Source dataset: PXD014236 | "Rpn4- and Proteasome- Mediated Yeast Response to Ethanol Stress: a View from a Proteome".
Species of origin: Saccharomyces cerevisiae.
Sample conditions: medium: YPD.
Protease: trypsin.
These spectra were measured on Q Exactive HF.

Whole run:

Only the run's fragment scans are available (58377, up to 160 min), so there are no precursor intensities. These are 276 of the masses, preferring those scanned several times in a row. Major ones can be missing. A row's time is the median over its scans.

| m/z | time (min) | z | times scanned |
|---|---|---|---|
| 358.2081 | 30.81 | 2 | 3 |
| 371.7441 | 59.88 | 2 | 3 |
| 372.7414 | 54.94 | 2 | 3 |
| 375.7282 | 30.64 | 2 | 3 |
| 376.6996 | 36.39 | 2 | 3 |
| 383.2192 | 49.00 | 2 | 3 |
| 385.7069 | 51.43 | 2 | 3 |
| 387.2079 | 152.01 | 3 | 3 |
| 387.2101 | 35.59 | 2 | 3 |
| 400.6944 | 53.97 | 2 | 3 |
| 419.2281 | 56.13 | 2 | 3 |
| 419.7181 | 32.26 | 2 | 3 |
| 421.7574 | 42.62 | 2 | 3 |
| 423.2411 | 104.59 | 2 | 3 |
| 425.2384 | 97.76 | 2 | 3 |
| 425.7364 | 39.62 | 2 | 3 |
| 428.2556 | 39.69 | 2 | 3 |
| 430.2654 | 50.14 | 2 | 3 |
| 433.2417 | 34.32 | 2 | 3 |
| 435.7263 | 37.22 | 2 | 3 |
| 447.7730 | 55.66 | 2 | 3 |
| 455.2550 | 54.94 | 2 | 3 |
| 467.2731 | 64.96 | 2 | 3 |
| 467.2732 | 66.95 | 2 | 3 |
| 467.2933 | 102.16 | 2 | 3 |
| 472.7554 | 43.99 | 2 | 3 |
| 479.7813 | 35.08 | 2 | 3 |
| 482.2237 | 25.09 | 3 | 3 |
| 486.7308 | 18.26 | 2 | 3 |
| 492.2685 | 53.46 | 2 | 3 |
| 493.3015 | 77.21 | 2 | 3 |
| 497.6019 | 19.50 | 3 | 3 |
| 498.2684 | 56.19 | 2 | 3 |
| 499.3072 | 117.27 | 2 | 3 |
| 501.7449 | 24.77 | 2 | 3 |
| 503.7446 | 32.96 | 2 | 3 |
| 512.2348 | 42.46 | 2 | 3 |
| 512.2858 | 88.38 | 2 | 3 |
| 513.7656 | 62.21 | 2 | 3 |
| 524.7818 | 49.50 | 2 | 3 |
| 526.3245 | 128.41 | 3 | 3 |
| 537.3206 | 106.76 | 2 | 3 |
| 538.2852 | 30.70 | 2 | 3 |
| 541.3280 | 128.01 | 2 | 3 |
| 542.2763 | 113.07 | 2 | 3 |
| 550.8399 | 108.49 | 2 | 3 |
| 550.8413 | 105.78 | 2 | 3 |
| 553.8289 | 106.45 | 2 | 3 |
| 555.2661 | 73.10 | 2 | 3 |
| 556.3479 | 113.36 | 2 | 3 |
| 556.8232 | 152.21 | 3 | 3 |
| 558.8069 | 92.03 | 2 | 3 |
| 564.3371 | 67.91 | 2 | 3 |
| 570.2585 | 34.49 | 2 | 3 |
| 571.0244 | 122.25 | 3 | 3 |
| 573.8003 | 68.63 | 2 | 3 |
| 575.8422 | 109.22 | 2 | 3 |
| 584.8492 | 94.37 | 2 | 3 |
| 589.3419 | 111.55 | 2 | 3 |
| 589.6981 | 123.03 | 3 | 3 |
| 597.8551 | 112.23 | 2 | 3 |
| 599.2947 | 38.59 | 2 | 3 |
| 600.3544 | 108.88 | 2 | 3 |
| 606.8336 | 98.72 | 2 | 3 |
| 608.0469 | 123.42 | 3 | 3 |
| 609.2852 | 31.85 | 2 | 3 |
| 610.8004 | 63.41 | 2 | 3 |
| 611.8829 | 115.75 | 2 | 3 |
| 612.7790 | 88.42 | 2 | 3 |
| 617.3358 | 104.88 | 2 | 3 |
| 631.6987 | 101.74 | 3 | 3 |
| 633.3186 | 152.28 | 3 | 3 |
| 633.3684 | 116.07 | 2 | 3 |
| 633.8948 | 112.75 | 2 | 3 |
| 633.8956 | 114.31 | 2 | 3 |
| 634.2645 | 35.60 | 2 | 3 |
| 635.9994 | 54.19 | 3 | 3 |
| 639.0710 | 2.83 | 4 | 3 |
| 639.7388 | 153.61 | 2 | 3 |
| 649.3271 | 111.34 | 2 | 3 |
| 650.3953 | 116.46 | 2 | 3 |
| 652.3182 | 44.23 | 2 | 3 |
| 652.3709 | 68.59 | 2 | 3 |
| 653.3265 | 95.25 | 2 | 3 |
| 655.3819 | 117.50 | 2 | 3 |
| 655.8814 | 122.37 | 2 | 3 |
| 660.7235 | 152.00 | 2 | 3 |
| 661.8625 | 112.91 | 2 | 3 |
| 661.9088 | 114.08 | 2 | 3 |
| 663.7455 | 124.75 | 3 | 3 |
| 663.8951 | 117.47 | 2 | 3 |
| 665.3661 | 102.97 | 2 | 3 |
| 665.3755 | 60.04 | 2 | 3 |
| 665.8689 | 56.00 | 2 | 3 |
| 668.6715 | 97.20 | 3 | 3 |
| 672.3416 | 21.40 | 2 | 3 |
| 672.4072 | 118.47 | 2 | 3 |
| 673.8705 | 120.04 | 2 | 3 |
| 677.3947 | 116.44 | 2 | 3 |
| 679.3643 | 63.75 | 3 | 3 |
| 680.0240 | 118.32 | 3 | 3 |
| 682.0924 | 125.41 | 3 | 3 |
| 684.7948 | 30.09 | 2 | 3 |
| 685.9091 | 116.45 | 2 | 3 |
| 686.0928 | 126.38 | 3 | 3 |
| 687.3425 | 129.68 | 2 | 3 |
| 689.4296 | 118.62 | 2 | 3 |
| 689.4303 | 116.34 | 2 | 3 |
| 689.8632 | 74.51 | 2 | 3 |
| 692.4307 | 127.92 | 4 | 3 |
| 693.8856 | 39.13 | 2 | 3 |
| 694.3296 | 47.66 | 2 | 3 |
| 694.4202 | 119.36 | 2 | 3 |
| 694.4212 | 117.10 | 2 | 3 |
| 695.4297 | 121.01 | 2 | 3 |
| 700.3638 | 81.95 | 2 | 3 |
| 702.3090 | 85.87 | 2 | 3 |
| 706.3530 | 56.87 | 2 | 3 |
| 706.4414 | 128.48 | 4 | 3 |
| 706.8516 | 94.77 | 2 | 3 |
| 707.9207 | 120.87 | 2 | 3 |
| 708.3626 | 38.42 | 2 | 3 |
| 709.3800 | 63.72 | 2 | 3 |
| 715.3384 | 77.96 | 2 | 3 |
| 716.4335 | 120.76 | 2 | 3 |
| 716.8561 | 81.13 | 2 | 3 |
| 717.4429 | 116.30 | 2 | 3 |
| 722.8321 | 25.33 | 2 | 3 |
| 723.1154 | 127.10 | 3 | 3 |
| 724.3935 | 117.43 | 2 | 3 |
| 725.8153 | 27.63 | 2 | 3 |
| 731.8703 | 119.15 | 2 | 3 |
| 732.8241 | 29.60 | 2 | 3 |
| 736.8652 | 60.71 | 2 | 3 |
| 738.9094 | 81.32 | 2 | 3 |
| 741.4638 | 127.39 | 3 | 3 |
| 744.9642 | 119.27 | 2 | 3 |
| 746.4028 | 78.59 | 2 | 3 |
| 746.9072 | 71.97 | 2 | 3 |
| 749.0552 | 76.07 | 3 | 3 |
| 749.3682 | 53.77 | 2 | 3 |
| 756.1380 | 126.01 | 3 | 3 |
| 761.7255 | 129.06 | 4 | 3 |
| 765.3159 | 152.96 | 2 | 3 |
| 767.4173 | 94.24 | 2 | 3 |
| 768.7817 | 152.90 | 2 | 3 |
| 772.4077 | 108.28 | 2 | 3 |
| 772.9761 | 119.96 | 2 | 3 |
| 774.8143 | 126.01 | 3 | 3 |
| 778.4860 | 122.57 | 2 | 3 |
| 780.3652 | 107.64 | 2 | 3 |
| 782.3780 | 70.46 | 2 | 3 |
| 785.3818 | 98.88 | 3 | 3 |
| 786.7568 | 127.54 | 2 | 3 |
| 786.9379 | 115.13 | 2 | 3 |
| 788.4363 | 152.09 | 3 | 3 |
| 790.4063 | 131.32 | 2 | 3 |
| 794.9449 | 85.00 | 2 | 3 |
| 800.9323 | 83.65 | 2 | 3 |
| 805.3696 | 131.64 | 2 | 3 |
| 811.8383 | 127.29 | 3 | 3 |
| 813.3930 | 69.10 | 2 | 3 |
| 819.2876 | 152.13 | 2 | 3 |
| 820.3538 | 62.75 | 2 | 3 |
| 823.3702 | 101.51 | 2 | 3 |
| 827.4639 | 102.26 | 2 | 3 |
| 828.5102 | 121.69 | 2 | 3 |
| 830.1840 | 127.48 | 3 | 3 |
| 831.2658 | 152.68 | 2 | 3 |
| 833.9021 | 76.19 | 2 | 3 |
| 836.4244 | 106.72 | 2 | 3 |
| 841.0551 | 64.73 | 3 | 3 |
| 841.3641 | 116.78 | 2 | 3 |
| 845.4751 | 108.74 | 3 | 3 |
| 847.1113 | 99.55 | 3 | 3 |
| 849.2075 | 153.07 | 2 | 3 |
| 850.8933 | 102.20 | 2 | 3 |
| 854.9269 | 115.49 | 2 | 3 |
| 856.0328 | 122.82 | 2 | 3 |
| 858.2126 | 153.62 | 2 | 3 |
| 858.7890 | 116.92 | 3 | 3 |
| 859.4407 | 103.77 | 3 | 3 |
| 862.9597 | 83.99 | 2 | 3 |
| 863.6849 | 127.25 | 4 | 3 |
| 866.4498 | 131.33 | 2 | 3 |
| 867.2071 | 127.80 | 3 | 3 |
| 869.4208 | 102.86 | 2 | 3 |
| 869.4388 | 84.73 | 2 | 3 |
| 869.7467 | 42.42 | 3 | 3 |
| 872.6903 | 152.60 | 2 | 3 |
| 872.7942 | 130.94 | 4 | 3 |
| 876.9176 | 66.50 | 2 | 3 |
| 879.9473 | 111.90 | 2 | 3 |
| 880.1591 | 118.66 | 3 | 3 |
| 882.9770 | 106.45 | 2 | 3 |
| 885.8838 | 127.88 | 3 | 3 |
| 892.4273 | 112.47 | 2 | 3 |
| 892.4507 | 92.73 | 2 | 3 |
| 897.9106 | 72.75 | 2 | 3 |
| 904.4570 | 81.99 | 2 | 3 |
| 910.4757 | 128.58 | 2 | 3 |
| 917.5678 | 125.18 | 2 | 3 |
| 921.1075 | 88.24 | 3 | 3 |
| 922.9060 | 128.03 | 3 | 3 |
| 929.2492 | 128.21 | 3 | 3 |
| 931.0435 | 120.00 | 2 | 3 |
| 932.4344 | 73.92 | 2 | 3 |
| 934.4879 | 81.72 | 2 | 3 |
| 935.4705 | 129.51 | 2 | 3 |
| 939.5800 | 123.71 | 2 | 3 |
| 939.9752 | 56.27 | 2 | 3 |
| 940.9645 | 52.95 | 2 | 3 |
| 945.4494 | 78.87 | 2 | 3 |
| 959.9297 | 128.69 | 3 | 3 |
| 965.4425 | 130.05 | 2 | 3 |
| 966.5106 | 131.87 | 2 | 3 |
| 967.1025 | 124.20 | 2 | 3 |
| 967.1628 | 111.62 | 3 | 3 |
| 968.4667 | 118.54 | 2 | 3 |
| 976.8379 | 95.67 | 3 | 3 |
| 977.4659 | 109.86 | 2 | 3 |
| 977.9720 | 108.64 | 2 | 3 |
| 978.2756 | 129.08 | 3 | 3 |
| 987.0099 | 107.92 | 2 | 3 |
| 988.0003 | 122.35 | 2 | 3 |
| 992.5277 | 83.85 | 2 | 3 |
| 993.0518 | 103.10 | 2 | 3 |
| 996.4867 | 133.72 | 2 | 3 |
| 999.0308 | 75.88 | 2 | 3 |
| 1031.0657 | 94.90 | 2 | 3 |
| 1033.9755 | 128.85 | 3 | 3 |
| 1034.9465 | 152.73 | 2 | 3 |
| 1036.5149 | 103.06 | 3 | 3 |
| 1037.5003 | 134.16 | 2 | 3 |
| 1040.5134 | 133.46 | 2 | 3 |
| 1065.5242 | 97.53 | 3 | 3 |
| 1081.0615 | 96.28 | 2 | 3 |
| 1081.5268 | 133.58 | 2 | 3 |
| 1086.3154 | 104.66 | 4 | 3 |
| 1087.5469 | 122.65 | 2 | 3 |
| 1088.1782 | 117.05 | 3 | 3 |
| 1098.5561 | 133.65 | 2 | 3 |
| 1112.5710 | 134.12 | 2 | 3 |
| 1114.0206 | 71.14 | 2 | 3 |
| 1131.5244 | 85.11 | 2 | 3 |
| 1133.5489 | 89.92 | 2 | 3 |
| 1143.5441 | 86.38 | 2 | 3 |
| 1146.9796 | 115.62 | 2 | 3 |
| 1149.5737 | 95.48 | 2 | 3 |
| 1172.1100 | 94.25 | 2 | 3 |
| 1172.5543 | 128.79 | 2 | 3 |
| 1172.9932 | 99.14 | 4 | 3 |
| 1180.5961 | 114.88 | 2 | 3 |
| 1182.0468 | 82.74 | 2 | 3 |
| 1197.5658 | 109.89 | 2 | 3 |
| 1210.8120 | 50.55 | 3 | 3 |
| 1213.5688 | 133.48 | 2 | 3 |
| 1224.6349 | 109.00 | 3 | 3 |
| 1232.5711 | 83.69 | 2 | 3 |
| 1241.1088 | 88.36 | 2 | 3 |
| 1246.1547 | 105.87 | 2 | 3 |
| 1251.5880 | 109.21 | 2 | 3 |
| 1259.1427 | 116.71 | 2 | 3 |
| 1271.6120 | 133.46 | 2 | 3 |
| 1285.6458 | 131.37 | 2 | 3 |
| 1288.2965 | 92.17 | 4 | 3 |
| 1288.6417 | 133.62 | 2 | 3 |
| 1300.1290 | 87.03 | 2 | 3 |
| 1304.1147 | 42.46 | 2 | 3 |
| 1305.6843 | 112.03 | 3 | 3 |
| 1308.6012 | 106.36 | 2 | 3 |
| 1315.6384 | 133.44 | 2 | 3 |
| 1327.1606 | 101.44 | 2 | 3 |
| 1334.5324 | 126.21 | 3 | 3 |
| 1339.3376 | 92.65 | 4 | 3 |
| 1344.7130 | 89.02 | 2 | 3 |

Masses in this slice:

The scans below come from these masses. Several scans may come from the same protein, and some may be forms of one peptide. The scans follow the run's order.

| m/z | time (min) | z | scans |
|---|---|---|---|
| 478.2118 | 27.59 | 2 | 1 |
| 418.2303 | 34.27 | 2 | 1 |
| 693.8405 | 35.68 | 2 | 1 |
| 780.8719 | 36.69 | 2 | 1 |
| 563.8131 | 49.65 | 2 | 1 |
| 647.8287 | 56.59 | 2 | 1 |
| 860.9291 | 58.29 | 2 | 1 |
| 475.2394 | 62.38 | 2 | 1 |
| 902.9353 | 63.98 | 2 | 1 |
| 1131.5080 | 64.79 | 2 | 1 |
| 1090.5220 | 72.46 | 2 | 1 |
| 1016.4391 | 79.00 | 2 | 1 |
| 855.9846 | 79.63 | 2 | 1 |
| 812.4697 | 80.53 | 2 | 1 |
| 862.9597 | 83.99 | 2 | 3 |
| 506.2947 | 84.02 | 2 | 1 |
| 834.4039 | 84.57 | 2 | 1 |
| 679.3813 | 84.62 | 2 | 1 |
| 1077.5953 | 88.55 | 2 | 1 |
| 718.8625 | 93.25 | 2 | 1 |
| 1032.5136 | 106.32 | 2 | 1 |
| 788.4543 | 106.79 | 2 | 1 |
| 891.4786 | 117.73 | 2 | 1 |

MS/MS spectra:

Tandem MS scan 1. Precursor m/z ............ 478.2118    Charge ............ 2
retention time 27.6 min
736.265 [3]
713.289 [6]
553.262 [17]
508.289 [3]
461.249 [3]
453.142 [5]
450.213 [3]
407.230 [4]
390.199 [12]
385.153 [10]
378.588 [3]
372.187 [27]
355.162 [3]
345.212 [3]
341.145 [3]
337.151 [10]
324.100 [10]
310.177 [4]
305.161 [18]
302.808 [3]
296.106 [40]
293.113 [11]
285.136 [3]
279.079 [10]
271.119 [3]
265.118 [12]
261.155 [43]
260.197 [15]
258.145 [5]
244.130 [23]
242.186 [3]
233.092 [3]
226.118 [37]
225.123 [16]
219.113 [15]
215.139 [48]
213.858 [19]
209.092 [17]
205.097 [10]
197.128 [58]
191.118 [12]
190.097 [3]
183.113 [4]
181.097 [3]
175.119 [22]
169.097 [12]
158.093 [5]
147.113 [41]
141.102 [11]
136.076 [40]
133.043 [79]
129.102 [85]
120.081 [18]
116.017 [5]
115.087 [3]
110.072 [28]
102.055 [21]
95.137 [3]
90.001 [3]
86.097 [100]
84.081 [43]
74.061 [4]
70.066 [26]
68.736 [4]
Call: ELC[Carbamidomethyl]YENK (0.99)
Source protein: Proteasome subunit beta type-1 (PRE3, P38624)
Matched peaks: 84.081 [imm K-NH3]; 86.097 [imm L/I]; 102.055 [a1]; 129.102 [y1-H2O]; 133.043 [imm C(cam)]; 136.076 [imm Y]; 147.113 [y1]; 215.139 [a2]; 225.123 [b2-H2O]; 244.130 [y2-NH3]; 261.155 [y2]; 372.187 [y3-H2O]; 385.153 [b3-H2O]; 390.199 [y3]; 453.142 [internal C[Carbamidomethyl]YE]; 553.262 [y4]; 713.289 [y5]

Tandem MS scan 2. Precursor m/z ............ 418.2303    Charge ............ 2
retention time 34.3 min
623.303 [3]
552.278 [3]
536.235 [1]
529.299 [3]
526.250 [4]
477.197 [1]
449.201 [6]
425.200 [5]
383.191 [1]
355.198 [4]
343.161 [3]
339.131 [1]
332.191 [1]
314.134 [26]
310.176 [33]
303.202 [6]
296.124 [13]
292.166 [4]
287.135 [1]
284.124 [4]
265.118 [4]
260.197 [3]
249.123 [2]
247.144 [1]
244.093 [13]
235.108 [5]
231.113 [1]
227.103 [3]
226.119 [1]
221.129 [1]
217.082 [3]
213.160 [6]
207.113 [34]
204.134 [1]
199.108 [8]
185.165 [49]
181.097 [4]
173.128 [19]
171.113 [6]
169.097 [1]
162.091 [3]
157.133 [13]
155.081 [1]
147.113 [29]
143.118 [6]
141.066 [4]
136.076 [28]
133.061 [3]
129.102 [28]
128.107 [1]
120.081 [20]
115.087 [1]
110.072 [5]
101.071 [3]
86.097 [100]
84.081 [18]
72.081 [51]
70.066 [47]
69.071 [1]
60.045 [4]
Call: VIPTDYK (0.75)
Source protein: Glutamate synthase [NADH] (GLT1, Q12680), if the peptide is right
Matched peaks: 70.066 [imm P]; 72.081 [imm V]; 84.081 [imm K-NH3]; 86.097 [imm L/I]; 129.102 [y1-H2O]; 136.076 [imm Y]; 147.113 [y1]; 171.113 [internal PT-CO]; 181.097 [internal PT-H2O]; 185.165 [a2]; 199.108 [internal PT]; 213.160 [b2]; 217.082 [internal TD]; 292.166 [y2-H2O]; 296.124 [internal PTD-H2O]; 310.176 [y2]; 314.134 [internal PTD]; 425.200 [y3]; 477.197 [internal PTDY]; 526.250 [y4]; 623.303 [y5]

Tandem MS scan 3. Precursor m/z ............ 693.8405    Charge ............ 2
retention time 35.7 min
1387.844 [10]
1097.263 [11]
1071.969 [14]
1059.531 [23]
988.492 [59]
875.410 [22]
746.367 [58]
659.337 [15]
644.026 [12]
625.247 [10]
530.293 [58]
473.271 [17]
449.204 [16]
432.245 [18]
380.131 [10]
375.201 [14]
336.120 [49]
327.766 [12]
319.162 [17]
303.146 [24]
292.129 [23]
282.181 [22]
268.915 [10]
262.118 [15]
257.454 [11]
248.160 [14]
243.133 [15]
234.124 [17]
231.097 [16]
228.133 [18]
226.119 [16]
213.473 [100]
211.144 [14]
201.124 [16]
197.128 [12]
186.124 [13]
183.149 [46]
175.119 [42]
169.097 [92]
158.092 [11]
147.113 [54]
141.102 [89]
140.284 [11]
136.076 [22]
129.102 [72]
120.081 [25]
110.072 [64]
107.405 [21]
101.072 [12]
Call: ETPALESEGPQTK (0.99)
Source protein: Multisite-specific tRNA:(cytosine-C(5))-methyltransferase (NCL1, P38205)
Matched peaks: 101.072 [imm Q]; 129.102 [y1-H2O]; 147.113 [y1]; 231.097 [b2]; 248.160 [y2]; 282.181 [internal PAL]; 473.271 [y4]; 530.293 [y5]; 659.337 [y6]; 746.367 [y7]; 875.410 [y8]; 988.492 [y9]; 1059.531 [y10]

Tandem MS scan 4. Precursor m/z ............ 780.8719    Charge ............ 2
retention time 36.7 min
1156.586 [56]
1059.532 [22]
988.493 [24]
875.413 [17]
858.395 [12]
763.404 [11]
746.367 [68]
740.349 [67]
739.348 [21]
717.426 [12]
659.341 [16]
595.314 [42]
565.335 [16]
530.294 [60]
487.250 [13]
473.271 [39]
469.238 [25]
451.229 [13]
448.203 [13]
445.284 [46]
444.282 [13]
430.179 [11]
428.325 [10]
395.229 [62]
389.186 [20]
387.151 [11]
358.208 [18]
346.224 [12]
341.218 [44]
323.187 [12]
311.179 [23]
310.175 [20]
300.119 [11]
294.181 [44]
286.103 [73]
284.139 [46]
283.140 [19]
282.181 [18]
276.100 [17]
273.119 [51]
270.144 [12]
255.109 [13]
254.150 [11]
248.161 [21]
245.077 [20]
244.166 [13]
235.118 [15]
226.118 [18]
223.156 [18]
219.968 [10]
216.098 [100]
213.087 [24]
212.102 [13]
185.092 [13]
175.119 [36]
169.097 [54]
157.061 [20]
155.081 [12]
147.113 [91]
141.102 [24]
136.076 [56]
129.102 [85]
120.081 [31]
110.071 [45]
Against scan 3, the neutral mass is about 174.06 Da heavier. The peaks in common include scan 3's y2, y4, y5, y6, y7, y8, y9 and y10.
Call: SSETPALESEGPQTK (0.99)
Source protein: Multisite-specific tRNA:(cytosine-C(5))-methyltransferase (NCL1, P38205)
Matched peaks: 129.102 [y1-H2O]; 147.113 [y1]; 157.061 [b2-H2O]; 248.161 [y2]; 270.144 [internal TPA]; 282.181 [internal PAL]; 283.140 [internal GPQ]; 286.103 [b3-H2O]; 358.208 [y3-H2O]; 387.151 [b4-H2O]; 473.271 [y4]; 530.294 [y5]; 659.341 [y6]; 746.367 [y7]; 875.413 [y8]; 988.493 [y9]; 1059.532 [y10]; 1156.586 [y11]

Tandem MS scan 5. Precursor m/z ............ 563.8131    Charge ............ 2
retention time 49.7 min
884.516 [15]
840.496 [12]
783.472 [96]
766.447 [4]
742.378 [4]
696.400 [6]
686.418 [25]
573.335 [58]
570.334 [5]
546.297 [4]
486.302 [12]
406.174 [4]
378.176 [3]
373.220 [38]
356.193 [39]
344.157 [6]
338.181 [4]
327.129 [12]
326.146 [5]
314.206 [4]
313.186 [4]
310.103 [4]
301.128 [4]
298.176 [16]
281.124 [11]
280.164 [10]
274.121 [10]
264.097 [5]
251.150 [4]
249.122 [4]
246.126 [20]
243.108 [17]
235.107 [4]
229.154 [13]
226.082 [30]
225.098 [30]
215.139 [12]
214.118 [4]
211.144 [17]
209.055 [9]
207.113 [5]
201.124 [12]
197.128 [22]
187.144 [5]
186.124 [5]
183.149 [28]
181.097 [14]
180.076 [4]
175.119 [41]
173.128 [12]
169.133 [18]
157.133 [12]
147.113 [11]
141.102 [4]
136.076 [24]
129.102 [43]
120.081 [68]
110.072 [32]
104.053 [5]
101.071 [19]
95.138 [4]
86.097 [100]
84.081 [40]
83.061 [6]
Call: QNTPLSLPTR (0.99)
Source protein: Cytochrome b-c1 complex subunit 1, mitochondrial (COR1, P07256)
Matched peaks: 86.097 [imm L/I]; 101.071 [a1]; 173.128 [internal LS-CO]; 175.119 [y1]; 183.149 [internal PL-CO]; 201.124 [internal LS]; 211.144 [internal PL]; 225.098 [b2-H2O]; 226.082 [b2-NH3]; 243.108 [b2]; 280.164 [internal PLS-H2O]; 298.176 [internal PLS]; 314.206 [internal LSL]; 326.146 [b3-H2O]; 327.129 [b3-NH3]; 344.157 [b3]; 356.193 [y3-NH3]; 373.220 [y3]; 486.302 [y4]; 573.335 [y5]; 686.418 [y6]; 766.447 [y7-NH3]; 783.472 [y7]; 884.516 [y8]

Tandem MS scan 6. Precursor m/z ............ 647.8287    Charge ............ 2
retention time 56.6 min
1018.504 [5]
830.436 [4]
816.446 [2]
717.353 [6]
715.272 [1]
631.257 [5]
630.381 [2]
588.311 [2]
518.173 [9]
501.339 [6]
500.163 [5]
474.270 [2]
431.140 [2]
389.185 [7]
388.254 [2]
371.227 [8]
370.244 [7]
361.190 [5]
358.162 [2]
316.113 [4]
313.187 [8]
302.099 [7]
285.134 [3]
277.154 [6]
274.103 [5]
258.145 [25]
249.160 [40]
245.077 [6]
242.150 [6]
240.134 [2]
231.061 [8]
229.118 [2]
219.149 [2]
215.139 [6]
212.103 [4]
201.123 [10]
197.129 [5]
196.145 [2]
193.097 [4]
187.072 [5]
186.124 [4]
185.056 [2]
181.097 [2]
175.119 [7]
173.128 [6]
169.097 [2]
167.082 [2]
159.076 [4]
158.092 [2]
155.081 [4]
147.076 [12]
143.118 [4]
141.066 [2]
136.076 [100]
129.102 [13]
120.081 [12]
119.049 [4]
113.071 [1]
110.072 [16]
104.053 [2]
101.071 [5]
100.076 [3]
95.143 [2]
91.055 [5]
Call: YLSDADEIQIK (0.80)
Source protein: Glutamate synthase [NADH] (GLT1, Q12680), if the peptide is right
Matched peaks: 101.071 [imm Q]; 129.102 [y1-H2O]; 136.076 [imm Y]; 249.160 [a2]; 274.103 [internal SDA]; 277.154 [b2]; 302.099 [internal DAD]; 316.113 [internal ADE]; 358.162 [internal DEI]; 370.244 [y3-H2O]; 371.227 [y3-NH3]; 388.254 [y3]; 431.140 [internal DADE]; 501.339 [y4]; 630.381 [y5]; 816.446 [y7]; 1018.504 [y9]

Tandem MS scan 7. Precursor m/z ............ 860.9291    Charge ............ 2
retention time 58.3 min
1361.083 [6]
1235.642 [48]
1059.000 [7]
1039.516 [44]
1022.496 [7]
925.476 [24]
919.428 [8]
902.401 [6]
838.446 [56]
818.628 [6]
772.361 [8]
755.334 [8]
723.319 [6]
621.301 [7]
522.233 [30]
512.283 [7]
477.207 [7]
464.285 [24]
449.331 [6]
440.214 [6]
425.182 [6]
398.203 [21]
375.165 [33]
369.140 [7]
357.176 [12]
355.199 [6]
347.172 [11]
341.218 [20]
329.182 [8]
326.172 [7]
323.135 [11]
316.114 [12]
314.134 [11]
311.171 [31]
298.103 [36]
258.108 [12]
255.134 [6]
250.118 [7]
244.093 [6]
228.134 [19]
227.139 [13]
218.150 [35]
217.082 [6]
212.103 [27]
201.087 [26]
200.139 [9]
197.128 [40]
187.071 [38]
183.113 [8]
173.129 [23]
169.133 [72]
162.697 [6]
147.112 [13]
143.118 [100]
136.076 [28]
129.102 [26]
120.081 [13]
Call: AVEGEPVNSPNYFVAK (0.98)
Source protein: Cytochrome b-c1 complex subunit 1, mitochondrial (COR1, P07256)
Matched peaks: 120.081 [imm F]; 129.102 [y1-H2O]; 136.076 [imm Y]; 143.118 [a2]; 147.112 [y1]; 200.139 [y2-H2O]; 218.150 [y2]; 298.103 [internal EGE-H2O]; 311.171 [internal PVN]; 316.114 [internal EGE]; 326.172 [internal EPV]; 329.182 [a4]; 357.176 [b4]; 375.165 [internal PNY]; 398.203 [internal PVNS]; 425.182 [internal NYF]; 440.214 [internal EPVN]; 464.285 [y4]; 522.233 [internal PNYF]; 621.301 [internal PNYFV]; 838.446 [y7]; 925.476 [y8]; 1022.496 [y9-NH3]; 1039.516 [y9]; 1235.642 [y11]

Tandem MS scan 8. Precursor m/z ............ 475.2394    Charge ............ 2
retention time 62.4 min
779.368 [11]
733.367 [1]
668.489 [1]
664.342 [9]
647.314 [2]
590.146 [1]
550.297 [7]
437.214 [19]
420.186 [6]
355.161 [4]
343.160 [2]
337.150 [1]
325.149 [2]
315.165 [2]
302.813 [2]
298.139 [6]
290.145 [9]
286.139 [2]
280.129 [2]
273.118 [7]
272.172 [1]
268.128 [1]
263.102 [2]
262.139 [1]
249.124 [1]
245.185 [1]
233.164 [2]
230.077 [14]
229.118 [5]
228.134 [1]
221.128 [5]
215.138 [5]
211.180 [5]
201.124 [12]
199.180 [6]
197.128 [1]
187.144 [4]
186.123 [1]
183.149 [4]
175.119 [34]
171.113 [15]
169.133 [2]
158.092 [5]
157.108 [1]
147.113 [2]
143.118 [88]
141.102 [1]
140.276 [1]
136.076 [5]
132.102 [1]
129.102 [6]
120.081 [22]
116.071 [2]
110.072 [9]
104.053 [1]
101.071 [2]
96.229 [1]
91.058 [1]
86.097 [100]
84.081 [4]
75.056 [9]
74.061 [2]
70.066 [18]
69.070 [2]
Call: GIDNIFDR (0.99)
Source protein: Multisite-specific tRNA:(cytosine-C(5))-methyltransferase (NCL1, P38205)
Matched peaks: 86.097 [imm L/I]; 120.081 [imm F]; 143.118 [a2]; 157.108 [y1-H2O]; 158.092 [y1-NH3]; 171.113 [b2]; 175.119 [y1]; 201.124 [internal ID-CO]; 228.134 [internal NI]; 229.118 [internal ID]; 230.077 [internal DN]; 263.102 [internal FD]; 268.128 [b3-H2O]; 273.118 [y2-NH3]; 286.139 [b3]; 290.145 [y2]; 343.160 [internal IDN]; 420.186 [y3-NH3]; 437.214 [y3]; 550.297 [y4]; 647.314 [y5-NH3]; 664.342 [y5]; 779.368 [y6]

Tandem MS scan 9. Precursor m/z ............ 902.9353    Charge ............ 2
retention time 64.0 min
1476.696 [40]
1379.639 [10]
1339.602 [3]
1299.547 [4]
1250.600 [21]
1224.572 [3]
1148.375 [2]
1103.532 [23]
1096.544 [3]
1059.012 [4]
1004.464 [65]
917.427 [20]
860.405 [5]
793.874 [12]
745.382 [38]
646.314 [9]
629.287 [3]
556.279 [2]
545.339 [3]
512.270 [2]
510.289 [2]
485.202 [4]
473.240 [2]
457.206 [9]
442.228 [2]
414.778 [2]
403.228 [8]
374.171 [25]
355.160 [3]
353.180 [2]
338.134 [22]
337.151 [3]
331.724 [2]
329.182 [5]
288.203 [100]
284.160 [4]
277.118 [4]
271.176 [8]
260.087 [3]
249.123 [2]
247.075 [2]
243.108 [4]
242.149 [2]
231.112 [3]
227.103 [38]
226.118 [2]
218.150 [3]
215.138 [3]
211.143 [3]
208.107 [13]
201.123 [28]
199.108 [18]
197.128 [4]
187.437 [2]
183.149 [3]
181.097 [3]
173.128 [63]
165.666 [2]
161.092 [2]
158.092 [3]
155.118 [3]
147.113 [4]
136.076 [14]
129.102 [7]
Call: TVQPEFVSGDVNEDIR (0.99)
Source protein: Vacuolar zinc transporter ZRC1 (ZRC1, P20107)
Matched peaks: 158.092 [y1-NH3]; 173.128 [a2]; 199.108 [internal PE-CO]; 201.123 [b2]; 226.118 [internal QP]; 227.103 [internal PE]; 249.123 [internal EF-CO]; 260.087 [internal SGD]; 271.176 [y2-NH3]; 277.118 [internal EF]; 288.203 [y2]; 329.182 [b3]; 337.151 [internal QPE-H2O]; 355.160 [internal QPE]; 374.171 [internal PEF]; 403.228 [y3]; 473.240 [internal PEFV]; 629.287 [y5-NH3]; 646.314 [y5]; 745.382 [y6]; 793.874 [y14-H2O^2]; 860.405 [y7]; 917.427 [y8]; 1004.464 [y9]; 1103.532 [y10]; 1250.600 [y11]; 1379.639 [y12]; 1476.696 [y13]

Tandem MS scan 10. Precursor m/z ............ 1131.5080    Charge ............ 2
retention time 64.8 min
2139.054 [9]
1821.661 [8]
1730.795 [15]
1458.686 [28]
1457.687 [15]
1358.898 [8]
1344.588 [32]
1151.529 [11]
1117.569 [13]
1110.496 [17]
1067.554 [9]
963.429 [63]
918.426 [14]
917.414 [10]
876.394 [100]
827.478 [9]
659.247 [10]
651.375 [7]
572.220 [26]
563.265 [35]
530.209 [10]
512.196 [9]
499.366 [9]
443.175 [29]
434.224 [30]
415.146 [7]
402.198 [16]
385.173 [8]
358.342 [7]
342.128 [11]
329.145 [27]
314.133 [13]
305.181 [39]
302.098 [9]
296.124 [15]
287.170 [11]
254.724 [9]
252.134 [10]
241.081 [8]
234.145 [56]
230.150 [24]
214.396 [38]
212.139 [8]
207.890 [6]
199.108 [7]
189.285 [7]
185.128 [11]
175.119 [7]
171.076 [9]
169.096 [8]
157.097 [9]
Call: TKGDEGTLDSFFSPSEEEASK selected as M+1 (0.99)
Source protein: Multisite-specific tRNA:(cytosine-C(5))-methyltransferase (NCL1, P38205)
Matched peaks: 212.139 [b2-H2O]; 230.150 [b2]; 234.145 [y2]; 287.170 [b3]; 296.124 [internal PSE-H2O]; 302.098 [internal GDE]; 305.181 [y3]; 314.133 [internal PSE]; 385.173 [b4-NH3]; 402.198 [b4]; 434.224 [y4]; 443.175 [internal PSEE]; 563.265 [y5]; 572.220 [internal PSEEE]; 876.394 [y8]; 917.414 [b9]; 918.426 [b9 13C]; 963.429 [y9]; 1110.496 [y10]; 1151.529 [b11]; 1344.588 [y12]; 1730.795 [y16]

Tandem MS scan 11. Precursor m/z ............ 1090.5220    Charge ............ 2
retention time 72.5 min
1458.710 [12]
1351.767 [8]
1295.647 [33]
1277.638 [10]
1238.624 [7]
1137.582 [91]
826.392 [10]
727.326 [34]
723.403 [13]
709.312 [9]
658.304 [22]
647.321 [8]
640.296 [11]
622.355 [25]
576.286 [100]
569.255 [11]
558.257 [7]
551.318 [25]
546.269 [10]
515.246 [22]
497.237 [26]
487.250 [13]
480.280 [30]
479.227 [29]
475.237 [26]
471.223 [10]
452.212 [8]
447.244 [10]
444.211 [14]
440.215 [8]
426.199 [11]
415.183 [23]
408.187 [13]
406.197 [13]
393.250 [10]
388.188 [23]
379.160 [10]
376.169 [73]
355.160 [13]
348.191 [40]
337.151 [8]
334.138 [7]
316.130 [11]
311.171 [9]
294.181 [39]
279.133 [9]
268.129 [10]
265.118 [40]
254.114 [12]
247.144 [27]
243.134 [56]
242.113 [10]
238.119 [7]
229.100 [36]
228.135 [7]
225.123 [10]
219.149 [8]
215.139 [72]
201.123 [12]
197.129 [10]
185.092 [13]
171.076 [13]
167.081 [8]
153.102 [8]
Call: ELYTSQYGTPSTETAASVFK (0.99)
Source protein: Proteasome subunit beta type-1 (PRE3, P38624)
Matched peaks: 215.139 [a2]; 225.123 [b2-H2O]; 243.134 [b2]; 294.181 [y2]; 379.160 [internal SQY]; 388.188 [b3-H2O]; 393.250 [y3]; 406.197 [b3]; 415.183 [internal PSTE]; 480.280 [y4]; 551.318 [y5]; 622.355 [y6]; 723.403 [y7]; 1137.582 [y11]; 1238.624 [y12]; 1277.638 [y13-H2O]; 1295.647 [y13]; 1458.710 [y14]

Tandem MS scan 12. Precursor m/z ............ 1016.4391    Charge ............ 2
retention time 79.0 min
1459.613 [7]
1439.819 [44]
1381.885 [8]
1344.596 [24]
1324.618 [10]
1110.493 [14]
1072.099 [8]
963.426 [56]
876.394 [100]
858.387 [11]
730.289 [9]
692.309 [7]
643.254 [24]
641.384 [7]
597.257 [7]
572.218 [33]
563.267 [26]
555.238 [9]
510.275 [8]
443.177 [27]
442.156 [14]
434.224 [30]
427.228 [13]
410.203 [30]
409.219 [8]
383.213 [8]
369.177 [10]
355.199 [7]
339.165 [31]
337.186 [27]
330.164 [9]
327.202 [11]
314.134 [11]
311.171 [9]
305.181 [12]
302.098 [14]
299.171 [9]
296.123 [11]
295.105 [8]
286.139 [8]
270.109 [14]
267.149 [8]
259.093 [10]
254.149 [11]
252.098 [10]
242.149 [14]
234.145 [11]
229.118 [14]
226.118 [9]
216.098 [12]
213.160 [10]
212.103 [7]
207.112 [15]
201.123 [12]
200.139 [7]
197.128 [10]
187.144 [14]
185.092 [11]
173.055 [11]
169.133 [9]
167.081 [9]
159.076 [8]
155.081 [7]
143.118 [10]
Call: GDEGTLDSFFSPSEEEASK (0.99)
Source protein: Multisite-specific tRNA:(cytosine-C(5))-methyltransferase (NCL1, P38205)
Matched peaks: 173.055 [b2]; 234.145 [y2]; 296.123 [internal PSE-H2O]; 302.098 [b3]; 305.181 [y3]; 314.134 [internal PSE]; 330.164 [internal TLD]; 434.224 [y4]; 442.156 [b5-H2O]; 443.177 [internal PSEE]; 555.238 [b6-H2O]; 563.267 [y5]; 572.218 [internal PSEEE]; 643.254 [internal PSEEEA]; 692.309 [y6]; 858.387 [y8-H2O]; 876.394 [y8]; 963.426 [y9]; 1110.493 [y10]; 1344.596 [y12]; 1459.613 [y13]

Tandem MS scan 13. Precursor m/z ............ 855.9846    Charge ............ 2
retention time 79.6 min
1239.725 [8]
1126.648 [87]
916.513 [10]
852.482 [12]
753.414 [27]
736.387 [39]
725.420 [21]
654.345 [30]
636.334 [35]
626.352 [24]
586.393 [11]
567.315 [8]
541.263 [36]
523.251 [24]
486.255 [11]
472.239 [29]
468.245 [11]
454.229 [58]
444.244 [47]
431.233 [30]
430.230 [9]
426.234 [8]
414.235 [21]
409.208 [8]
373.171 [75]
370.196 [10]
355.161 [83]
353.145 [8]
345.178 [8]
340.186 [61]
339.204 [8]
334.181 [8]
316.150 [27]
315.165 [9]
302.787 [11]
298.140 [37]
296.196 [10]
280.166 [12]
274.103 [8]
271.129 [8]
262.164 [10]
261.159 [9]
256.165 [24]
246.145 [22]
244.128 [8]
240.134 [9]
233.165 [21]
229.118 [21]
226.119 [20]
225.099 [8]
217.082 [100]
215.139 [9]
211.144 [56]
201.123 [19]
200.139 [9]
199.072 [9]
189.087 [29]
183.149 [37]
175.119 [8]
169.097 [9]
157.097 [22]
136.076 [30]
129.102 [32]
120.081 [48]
Call: SEVGVIPIENSLVVQK (0.90)
Source protein: Glutamate synthase [NADH] (GLT1, Q12680)
Matched peaks: 129.102 [y1-H2O]; 189.087 [a2]; 199.072 [b2-H2O]; 217.082 [b2]; 256.165 [internal VGV]; 298.140 [b3-H2O]; 315.165 [internal NSL]; 316.150 [b3]; 340.186 [internal PIE]; 345.178 [a4]; 355.161 [b4-H2O]; 373.171 [b4]; 414.235 [internal NSLV]; 444.244 [a5]; 454.229 [b5-H2O]; 472.239 [b5]; 541.263 [internal PIENS]; 567.315 [b6-H2O]; 586.393 [y5]; 654.345 [internal PIENSL]; 916.513 [y8]; 1126.648 [y10]; 1239.725 [y11]

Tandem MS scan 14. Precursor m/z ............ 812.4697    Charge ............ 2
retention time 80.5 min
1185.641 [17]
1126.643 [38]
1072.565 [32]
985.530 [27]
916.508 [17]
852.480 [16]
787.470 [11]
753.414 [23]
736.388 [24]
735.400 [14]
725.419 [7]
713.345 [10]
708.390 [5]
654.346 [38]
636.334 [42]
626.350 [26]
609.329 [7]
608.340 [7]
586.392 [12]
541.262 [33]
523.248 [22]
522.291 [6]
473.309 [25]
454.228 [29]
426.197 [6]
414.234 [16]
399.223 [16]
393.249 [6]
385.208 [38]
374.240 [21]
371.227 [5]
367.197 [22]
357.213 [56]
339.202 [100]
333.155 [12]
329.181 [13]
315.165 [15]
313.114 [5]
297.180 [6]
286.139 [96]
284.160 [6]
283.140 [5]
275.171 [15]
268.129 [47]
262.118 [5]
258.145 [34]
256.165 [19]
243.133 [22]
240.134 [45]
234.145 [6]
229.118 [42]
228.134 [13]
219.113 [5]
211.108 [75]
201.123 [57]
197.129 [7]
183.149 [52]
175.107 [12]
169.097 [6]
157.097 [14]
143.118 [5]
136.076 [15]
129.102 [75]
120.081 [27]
Compared with scan 13, this peptide measures about 87.03 Da lighter. Shared peaks include scan 13's y5, y8 and y10. Moved by the same mass: scan 13's b3 to 229.118 (b2 here), b4 to 286.139 (b3 here), b5 to 385.208 (b4 here).
Call: EVGVIPIENSLVVQK (0.99)
Source protein: Glutamate synthase [NADH] (GLT1, Q12680)
Matched peaks: 129.102 [y1-H2O]; 201.123 [a2]; 211.108 [b2-H2O]; 229.118 [b2]; 256.165 [internal VGV]; 258.145 [a3]; 268.129 [b3-H2O]; 275.171 [y2]; 286.139 [b3]; 315.165 [internal NSL]; 357.213 [y3-NH3]; 367.197 [b4-H2O]; 374.240 [y3]; 385.208 [b4]; 414.234 [internal NSLV]; 454.228 [internal PIEN]; 473.309 [y4]; 541.262 [internal PIENS]; 586.392 [y5]; 654.346 [internal PIENSL]; 787.470 [y7]; 916.508 [y8]; 1126.643 [y10]

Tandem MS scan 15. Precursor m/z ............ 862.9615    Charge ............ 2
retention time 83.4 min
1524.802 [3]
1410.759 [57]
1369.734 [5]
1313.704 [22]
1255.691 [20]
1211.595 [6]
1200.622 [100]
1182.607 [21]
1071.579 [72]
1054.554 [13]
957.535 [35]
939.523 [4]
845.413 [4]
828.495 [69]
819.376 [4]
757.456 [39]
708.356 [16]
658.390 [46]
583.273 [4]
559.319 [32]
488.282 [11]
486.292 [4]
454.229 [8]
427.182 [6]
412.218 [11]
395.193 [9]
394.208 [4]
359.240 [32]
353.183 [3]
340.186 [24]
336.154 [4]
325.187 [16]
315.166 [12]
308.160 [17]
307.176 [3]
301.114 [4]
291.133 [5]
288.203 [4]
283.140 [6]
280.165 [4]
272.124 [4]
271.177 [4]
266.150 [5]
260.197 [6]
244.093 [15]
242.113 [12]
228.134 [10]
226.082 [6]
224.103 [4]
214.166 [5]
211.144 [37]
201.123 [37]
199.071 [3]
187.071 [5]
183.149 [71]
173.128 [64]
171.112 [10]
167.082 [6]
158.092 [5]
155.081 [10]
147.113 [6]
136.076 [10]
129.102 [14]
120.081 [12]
Call: SLNPIENEAVVAEALR (0.99)
Source protein: Multisite-specific tRNA:(cytosine-C(5))-methyltransferase (NCL1, P38205)
Matched peaks: 158.092 [y1-NH3]; 171.112 [internal AV]; 173.128 [a2]; 183.149 [internal PI-CO]; 201.123 [b2]; 211.144 [internal PI]; 226.082 [internal EN-H2O]; 228.134 [internal LN]; 244.093 [internal EN]; 271.177 [y2-NH3]; 272.124 [internal AEA]; 288.203 [y2]; 315.166 [b3]; 325.187 [internal LNP]; 340.186 [internal PIE]; 359.240 [y3]; 394.208 [b4-H2O]; 395.193 [b4-NH3]; 412.218 [b4]; 454.229 [internal NPIE]; 488.282 [y4]; 559.319 [y5]; 583.273 [internal PIENE]; 658.390 [y6]; 757.456 [y7]; 828.495 [y8]; 939.523 [y9-H2O]; 957.535 [y9]; 1054.554 [y10-NH3]; 1071.579 [y10]; 1182.607 [y11-H2O]; 1200.622 [y11]; 1313.704 [y12]; 1410.759 [y13]; 1524.802 [y14]

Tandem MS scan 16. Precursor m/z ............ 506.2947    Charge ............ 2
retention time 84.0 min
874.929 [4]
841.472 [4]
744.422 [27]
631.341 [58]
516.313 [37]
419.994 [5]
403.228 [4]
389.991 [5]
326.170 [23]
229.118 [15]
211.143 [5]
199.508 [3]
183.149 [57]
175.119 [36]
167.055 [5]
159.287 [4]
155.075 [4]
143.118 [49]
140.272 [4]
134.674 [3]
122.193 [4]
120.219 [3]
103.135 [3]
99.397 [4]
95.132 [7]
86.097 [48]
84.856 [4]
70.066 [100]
Call: GLPLDLLDR (0.99)
Source protein: RuvB-like protein 2 (RVB2, Q12464)
Matched peaks: 70.066 [imm P]; 86.097 [imm L/I]; 143.118 [a2]; 175.119 [y1]; 183.149 [internal LP-CO]; 211.143 [internal LP]; 229.118 [internal LD]; 326.170 [internal PLD]; 403.228 [y3]; 516.313 [y4]; 631.341 [y5]; 744.422 [y6]; 841.472 [y7]

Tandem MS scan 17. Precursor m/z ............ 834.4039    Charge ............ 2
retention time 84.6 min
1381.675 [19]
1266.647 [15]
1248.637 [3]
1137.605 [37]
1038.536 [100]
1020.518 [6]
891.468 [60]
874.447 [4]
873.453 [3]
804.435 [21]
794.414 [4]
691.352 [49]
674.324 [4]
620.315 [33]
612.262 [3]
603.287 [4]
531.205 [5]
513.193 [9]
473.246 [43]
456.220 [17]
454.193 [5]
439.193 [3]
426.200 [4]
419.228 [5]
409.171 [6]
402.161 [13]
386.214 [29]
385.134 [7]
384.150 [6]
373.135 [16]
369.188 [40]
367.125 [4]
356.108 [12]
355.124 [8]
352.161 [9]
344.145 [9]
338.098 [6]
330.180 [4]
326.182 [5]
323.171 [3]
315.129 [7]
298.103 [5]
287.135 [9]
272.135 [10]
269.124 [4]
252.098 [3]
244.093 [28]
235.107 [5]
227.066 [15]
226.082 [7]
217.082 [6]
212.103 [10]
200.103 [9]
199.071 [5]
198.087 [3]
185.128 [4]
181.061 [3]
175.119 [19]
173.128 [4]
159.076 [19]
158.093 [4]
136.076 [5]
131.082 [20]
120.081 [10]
Call: unidentified

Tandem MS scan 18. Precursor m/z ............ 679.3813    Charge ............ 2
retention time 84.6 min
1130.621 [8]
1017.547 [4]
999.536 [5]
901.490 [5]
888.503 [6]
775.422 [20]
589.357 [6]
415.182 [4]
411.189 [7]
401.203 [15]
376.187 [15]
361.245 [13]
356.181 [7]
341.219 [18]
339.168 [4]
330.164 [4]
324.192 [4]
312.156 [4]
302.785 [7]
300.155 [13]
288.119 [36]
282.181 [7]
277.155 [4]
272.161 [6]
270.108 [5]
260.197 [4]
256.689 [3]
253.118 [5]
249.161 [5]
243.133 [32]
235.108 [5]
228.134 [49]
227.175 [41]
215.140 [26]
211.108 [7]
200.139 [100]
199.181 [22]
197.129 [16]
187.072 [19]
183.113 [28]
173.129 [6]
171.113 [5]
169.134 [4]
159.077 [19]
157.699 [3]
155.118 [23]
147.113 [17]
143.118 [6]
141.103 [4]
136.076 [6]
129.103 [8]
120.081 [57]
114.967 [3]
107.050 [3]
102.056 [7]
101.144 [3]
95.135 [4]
Call: NLIEIGELDTLK (0.99)
Source protein: Uncharacterized protein YGL159W (YGL159W, P53110)
Matched peaks: 102.056 [imm E]; 129.103 [y1-H2O]; 147.113 [y1]; 200.139 [a2]; 211.108 [b2-NH3]; 228.134 [b2]; 260.197 [y2]; 300.155 [internal EIG]; 312.156 [internal LDT-H2O]; 324.192 [b3-NH3]; 330.164 [internal LDT]; 341.219 [b3]; 361.245 [y3]; 415.182 [internal GELD]; 589.357 [y5]; 775.422 [y7]; 888.503 [y8]; 999.536 [y9-H2O]; 1017.547 [y9]; 1130.621 [y10]

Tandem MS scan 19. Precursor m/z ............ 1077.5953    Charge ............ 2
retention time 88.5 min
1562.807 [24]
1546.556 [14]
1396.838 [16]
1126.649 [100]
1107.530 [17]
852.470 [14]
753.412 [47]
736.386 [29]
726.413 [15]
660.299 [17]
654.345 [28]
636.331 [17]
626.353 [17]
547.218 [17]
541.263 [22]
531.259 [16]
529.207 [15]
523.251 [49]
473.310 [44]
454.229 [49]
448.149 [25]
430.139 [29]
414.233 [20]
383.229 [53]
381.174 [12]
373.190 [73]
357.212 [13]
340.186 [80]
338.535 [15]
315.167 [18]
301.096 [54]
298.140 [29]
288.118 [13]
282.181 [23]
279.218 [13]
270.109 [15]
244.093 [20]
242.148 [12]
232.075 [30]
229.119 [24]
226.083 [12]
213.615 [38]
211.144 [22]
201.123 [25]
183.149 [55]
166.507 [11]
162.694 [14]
Call: VIC[Carbamidomethyl]ASEVGVIPIENSLVVQK (0.90)
Source protein: Glutamate synthase [NADH] (GLT1, Q12680)
Matched peaks: 357.212 [y3-NH3]; 373.190 [b3]; 473.310 [y4]; 531.259 [b5]; 660.299 [b6]; 1126.649 [y10]

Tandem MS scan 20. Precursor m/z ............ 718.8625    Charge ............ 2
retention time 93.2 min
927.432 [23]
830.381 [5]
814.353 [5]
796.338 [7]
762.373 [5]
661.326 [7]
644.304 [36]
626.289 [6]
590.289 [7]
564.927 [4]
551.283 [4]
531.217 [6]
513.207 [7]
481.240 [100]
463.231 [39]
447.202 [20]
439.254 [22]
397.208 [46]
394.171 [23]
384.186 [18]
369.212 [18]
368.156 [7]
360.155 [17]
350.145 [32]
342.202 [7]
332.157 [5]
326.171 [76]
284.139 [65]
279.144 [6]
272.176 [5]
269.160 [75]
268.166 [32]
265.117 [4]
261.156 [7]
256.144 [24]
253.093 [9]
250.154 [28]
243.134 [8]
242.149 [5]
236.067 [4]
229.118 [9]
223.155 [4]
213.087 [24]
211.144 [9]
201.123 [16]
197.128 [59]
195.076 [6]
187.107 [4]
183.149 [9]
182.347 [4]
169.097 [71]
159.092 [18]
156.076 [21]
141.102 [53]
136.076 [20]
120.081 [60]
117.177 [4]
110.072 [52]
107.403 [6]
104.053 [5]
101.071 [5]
Call: APVELPWYPDHL (0.99)
Source protein: Multisite-specific tRNA:(cytosine-C(5))-methyltransferase (NCL1, P38205)
Matched peaks: 110.072 [imm H]; 136.076 [imm Y]; 141.102 [a2]; 159.092 [imm W]; 169.097 [b2]; 183.149 [internal LP-CO]; 197.128 [internal PV]; 201.123 [internal VE-CO]; 211.144 [internal LP]; 213.087 [internal PD]; 229.118 [internal VE]; 243.134 [internal EL]; 250.154 [b3-H2O]; 253.093 [internal DH]; 256.144 [internal PW-CO]; 268.166 [b3]; 269.160 [y2]; 284.139 [internal PW]; 326.171 [internal PVE]; 342.202 [internal VEL]; 350.145 [internal PDH]; 369.212 [a4]; 384.186 [y3]; 397.208 [b4]; 439.254 [internal PVEL]; 447.202 [internal PWY]; 463.231 [y4-H2O]; 481.240 [y4]; 513.207 [internal YPDH]; 626.289 [y5-H2O]; 644.304 [y5]; 796.338 [internal PWYPDH]; 830.381 [y6]; 927.432 [y7]

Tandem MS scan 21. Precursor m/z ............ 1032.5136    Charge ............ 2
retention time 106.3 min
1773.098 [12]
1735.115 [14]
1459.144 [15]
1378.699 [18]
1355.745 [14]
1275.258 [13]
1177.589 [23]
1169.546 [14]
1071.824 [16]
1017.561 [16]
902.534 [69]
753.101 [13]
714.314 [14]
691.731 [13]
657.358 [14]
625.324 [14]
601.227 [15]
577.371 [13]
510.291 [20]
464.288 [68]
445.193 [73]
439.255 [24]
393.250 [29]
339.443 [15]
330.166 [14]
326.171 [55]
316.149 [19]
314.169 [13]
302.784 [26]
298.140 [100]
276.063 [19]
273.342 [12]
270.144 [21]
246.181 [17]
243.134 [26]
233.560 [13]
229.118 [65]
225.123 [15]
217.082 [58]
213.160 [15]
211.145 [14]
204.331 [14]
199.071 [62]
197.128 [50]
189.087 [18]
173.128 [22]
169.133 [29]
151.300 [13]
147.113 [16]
Call: DTVELESLC[Carbamidomethyl]DPVEIAFVK (0.99)
Source protein: Glutamate synthase [NADH] (GLT1, Q12680)
Matched peaks: 147.113 [y1]; 169.133 [internal PV-CO]; 189.087 [a2]; 197.128 [internal PV]; 199.071 [b2-H2O]; 217.082 [b2]; 225.123 [internal EL-H2O]; 229.118 [internal VE]; 243.134 [internal EL]; 246.181 [y2]; 276.063 [internal C[Carbamidomethyl]D]; 298.140 [b3-H2O]; 314.169 [internal EIA]; 316.149 [b3]; 326.171 [internal PVE]; 330.166 [internal TVE]; 393.250 [y3]; 439.255 [internal PVEI]; 445.193 [b4]; 464.288 [y4]; 510.291 [internal PVEIA]; 577.371 [y5]; 657.358 [internal PVEIAF]; 902.534 [y8]; 1017.561 [y9]; 1177.589 [y10]

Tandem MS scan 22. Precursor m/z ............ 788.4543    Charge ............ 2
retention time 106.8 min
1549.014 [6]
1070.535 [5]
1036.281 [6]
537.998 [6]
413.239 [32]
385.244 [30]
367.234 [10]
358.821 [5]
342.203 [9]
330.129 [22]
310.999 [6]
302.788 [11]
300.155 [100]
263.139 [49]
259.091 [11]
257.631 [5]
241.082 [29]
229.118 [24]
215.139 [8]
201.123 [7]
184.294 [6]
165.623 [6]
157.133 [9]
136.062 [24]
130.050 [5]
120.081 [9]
Call: unknown

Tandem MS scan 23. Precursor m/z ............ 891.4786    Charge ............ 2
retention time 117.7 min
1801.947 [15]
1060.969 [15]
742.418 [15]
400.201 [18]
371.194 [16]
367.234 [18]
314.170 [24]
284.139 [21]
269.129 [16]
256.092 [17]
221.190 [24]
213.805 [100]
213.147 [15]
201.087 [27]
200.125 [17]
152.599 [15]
Call: AEIVPGVLFIDEVHML (0.60)
Source protein: RuvB-like protein 2 (RVB2, Q12464), if the peptide is right
Matched peaks: 201.087 [b2]; 314.170 [b3]; 400.201 [y3]

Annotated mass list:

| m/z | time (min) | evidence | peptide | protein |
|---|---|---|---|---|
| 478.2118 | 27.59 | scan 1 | ELC[Carbamidomethyl]YENK | PRE3 |
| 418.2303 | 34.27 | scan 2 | VIPTDYK (uncertain) | GLT1, if the peptide is right |
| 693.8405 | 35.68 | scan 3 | ETPALESEGPQTK | NCL1 |
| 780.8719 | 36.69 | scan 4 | SSETPALESEGPQTK | NCL1 |
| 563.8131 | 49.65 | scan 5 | QNTPLSLPTR | COR1 |
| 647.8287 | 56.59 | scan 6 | YLSDADEIQIK (uncertain) | GLT1, if the peptide is right |
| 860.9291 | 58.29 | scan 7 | AVEGEPVNSPNYFVAK | COR1 |
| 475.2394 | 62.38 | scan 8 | GIDNIFDR | NCL1 |
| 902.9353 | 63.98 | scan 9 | TVQPEFVSGDVNEDIR | ZRC1 |
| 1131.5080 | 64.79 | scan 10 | TKGDEGTLDSFFSPSEEEASK selected as M+1 | NCL1 |
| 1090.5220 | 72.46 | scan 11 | ELYTSQYGTPSTETAASVFK | PRE3 |
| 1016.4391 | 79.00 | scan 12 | GDEGTLDSFFSPSEEEASK | NCL1 |
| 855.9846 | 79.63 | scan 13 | SEVGVIPIENSLVVQK | GLT1 |
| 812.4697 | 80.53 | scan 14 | EVGVIPIENSLVVQK | GLT1 |
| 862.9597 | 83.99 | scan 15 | SLNPIENEAVVAEALR | NCL1 |
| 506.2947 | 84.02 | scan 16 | GLPLDLLDR | RVB2 |
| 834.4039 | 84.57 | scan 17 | no label | - |
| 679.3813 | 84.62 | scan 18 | NLIEIGELDTLK | YGL159W |
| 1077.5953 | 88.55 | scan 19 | VIC[Carbamidomethyl]ASEVGVIPIENSLVVQK | GLT1 |
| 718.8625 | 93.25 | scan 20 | APVELPWYPDHL | NCL1 |
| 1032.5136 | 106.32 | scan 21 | DTVELESLC[Carbamidomethyl]DPVEIAFVK | GLT1 |
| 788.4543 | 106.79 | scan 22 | no label | - |
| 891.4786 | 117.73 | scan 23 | AEIVPGVLFIDEVHML (uncertain) | RVB2, if the peptide is right |

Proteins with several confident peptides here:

- Scans 1 and 11: 2 peptides of Proteasome subunit beta type-1 (PRE3, P38624). These scans cover residues 83-109 of its 215 residues.
- Scans 3, 4, 8, 10, 12, 15 and 20: 7 peptides of Multisite-specific tRNA:(cytosine-C(5))-methyltransferase (NCL1, P38205). These scans cover residues 103-114, 311-326, 364-384, 423-437 and 477-484 of its 684 residues.
- Scans 5 and 7: 2 peptides of Cytochrome b-c1 complex subunit 1, mitochondrial (COR1, P07256). These scans cover residues 170-179 and 264-279 of its 457 residues.
- Scans 13, 14, 19 and 21: 4 peptides of Glutamate synthase [NADH] (GLT1, Q12680). These scans cover residues 422-441 and 1496-1513 of its 2145 residues. Scans 2 and 6 may belong here too.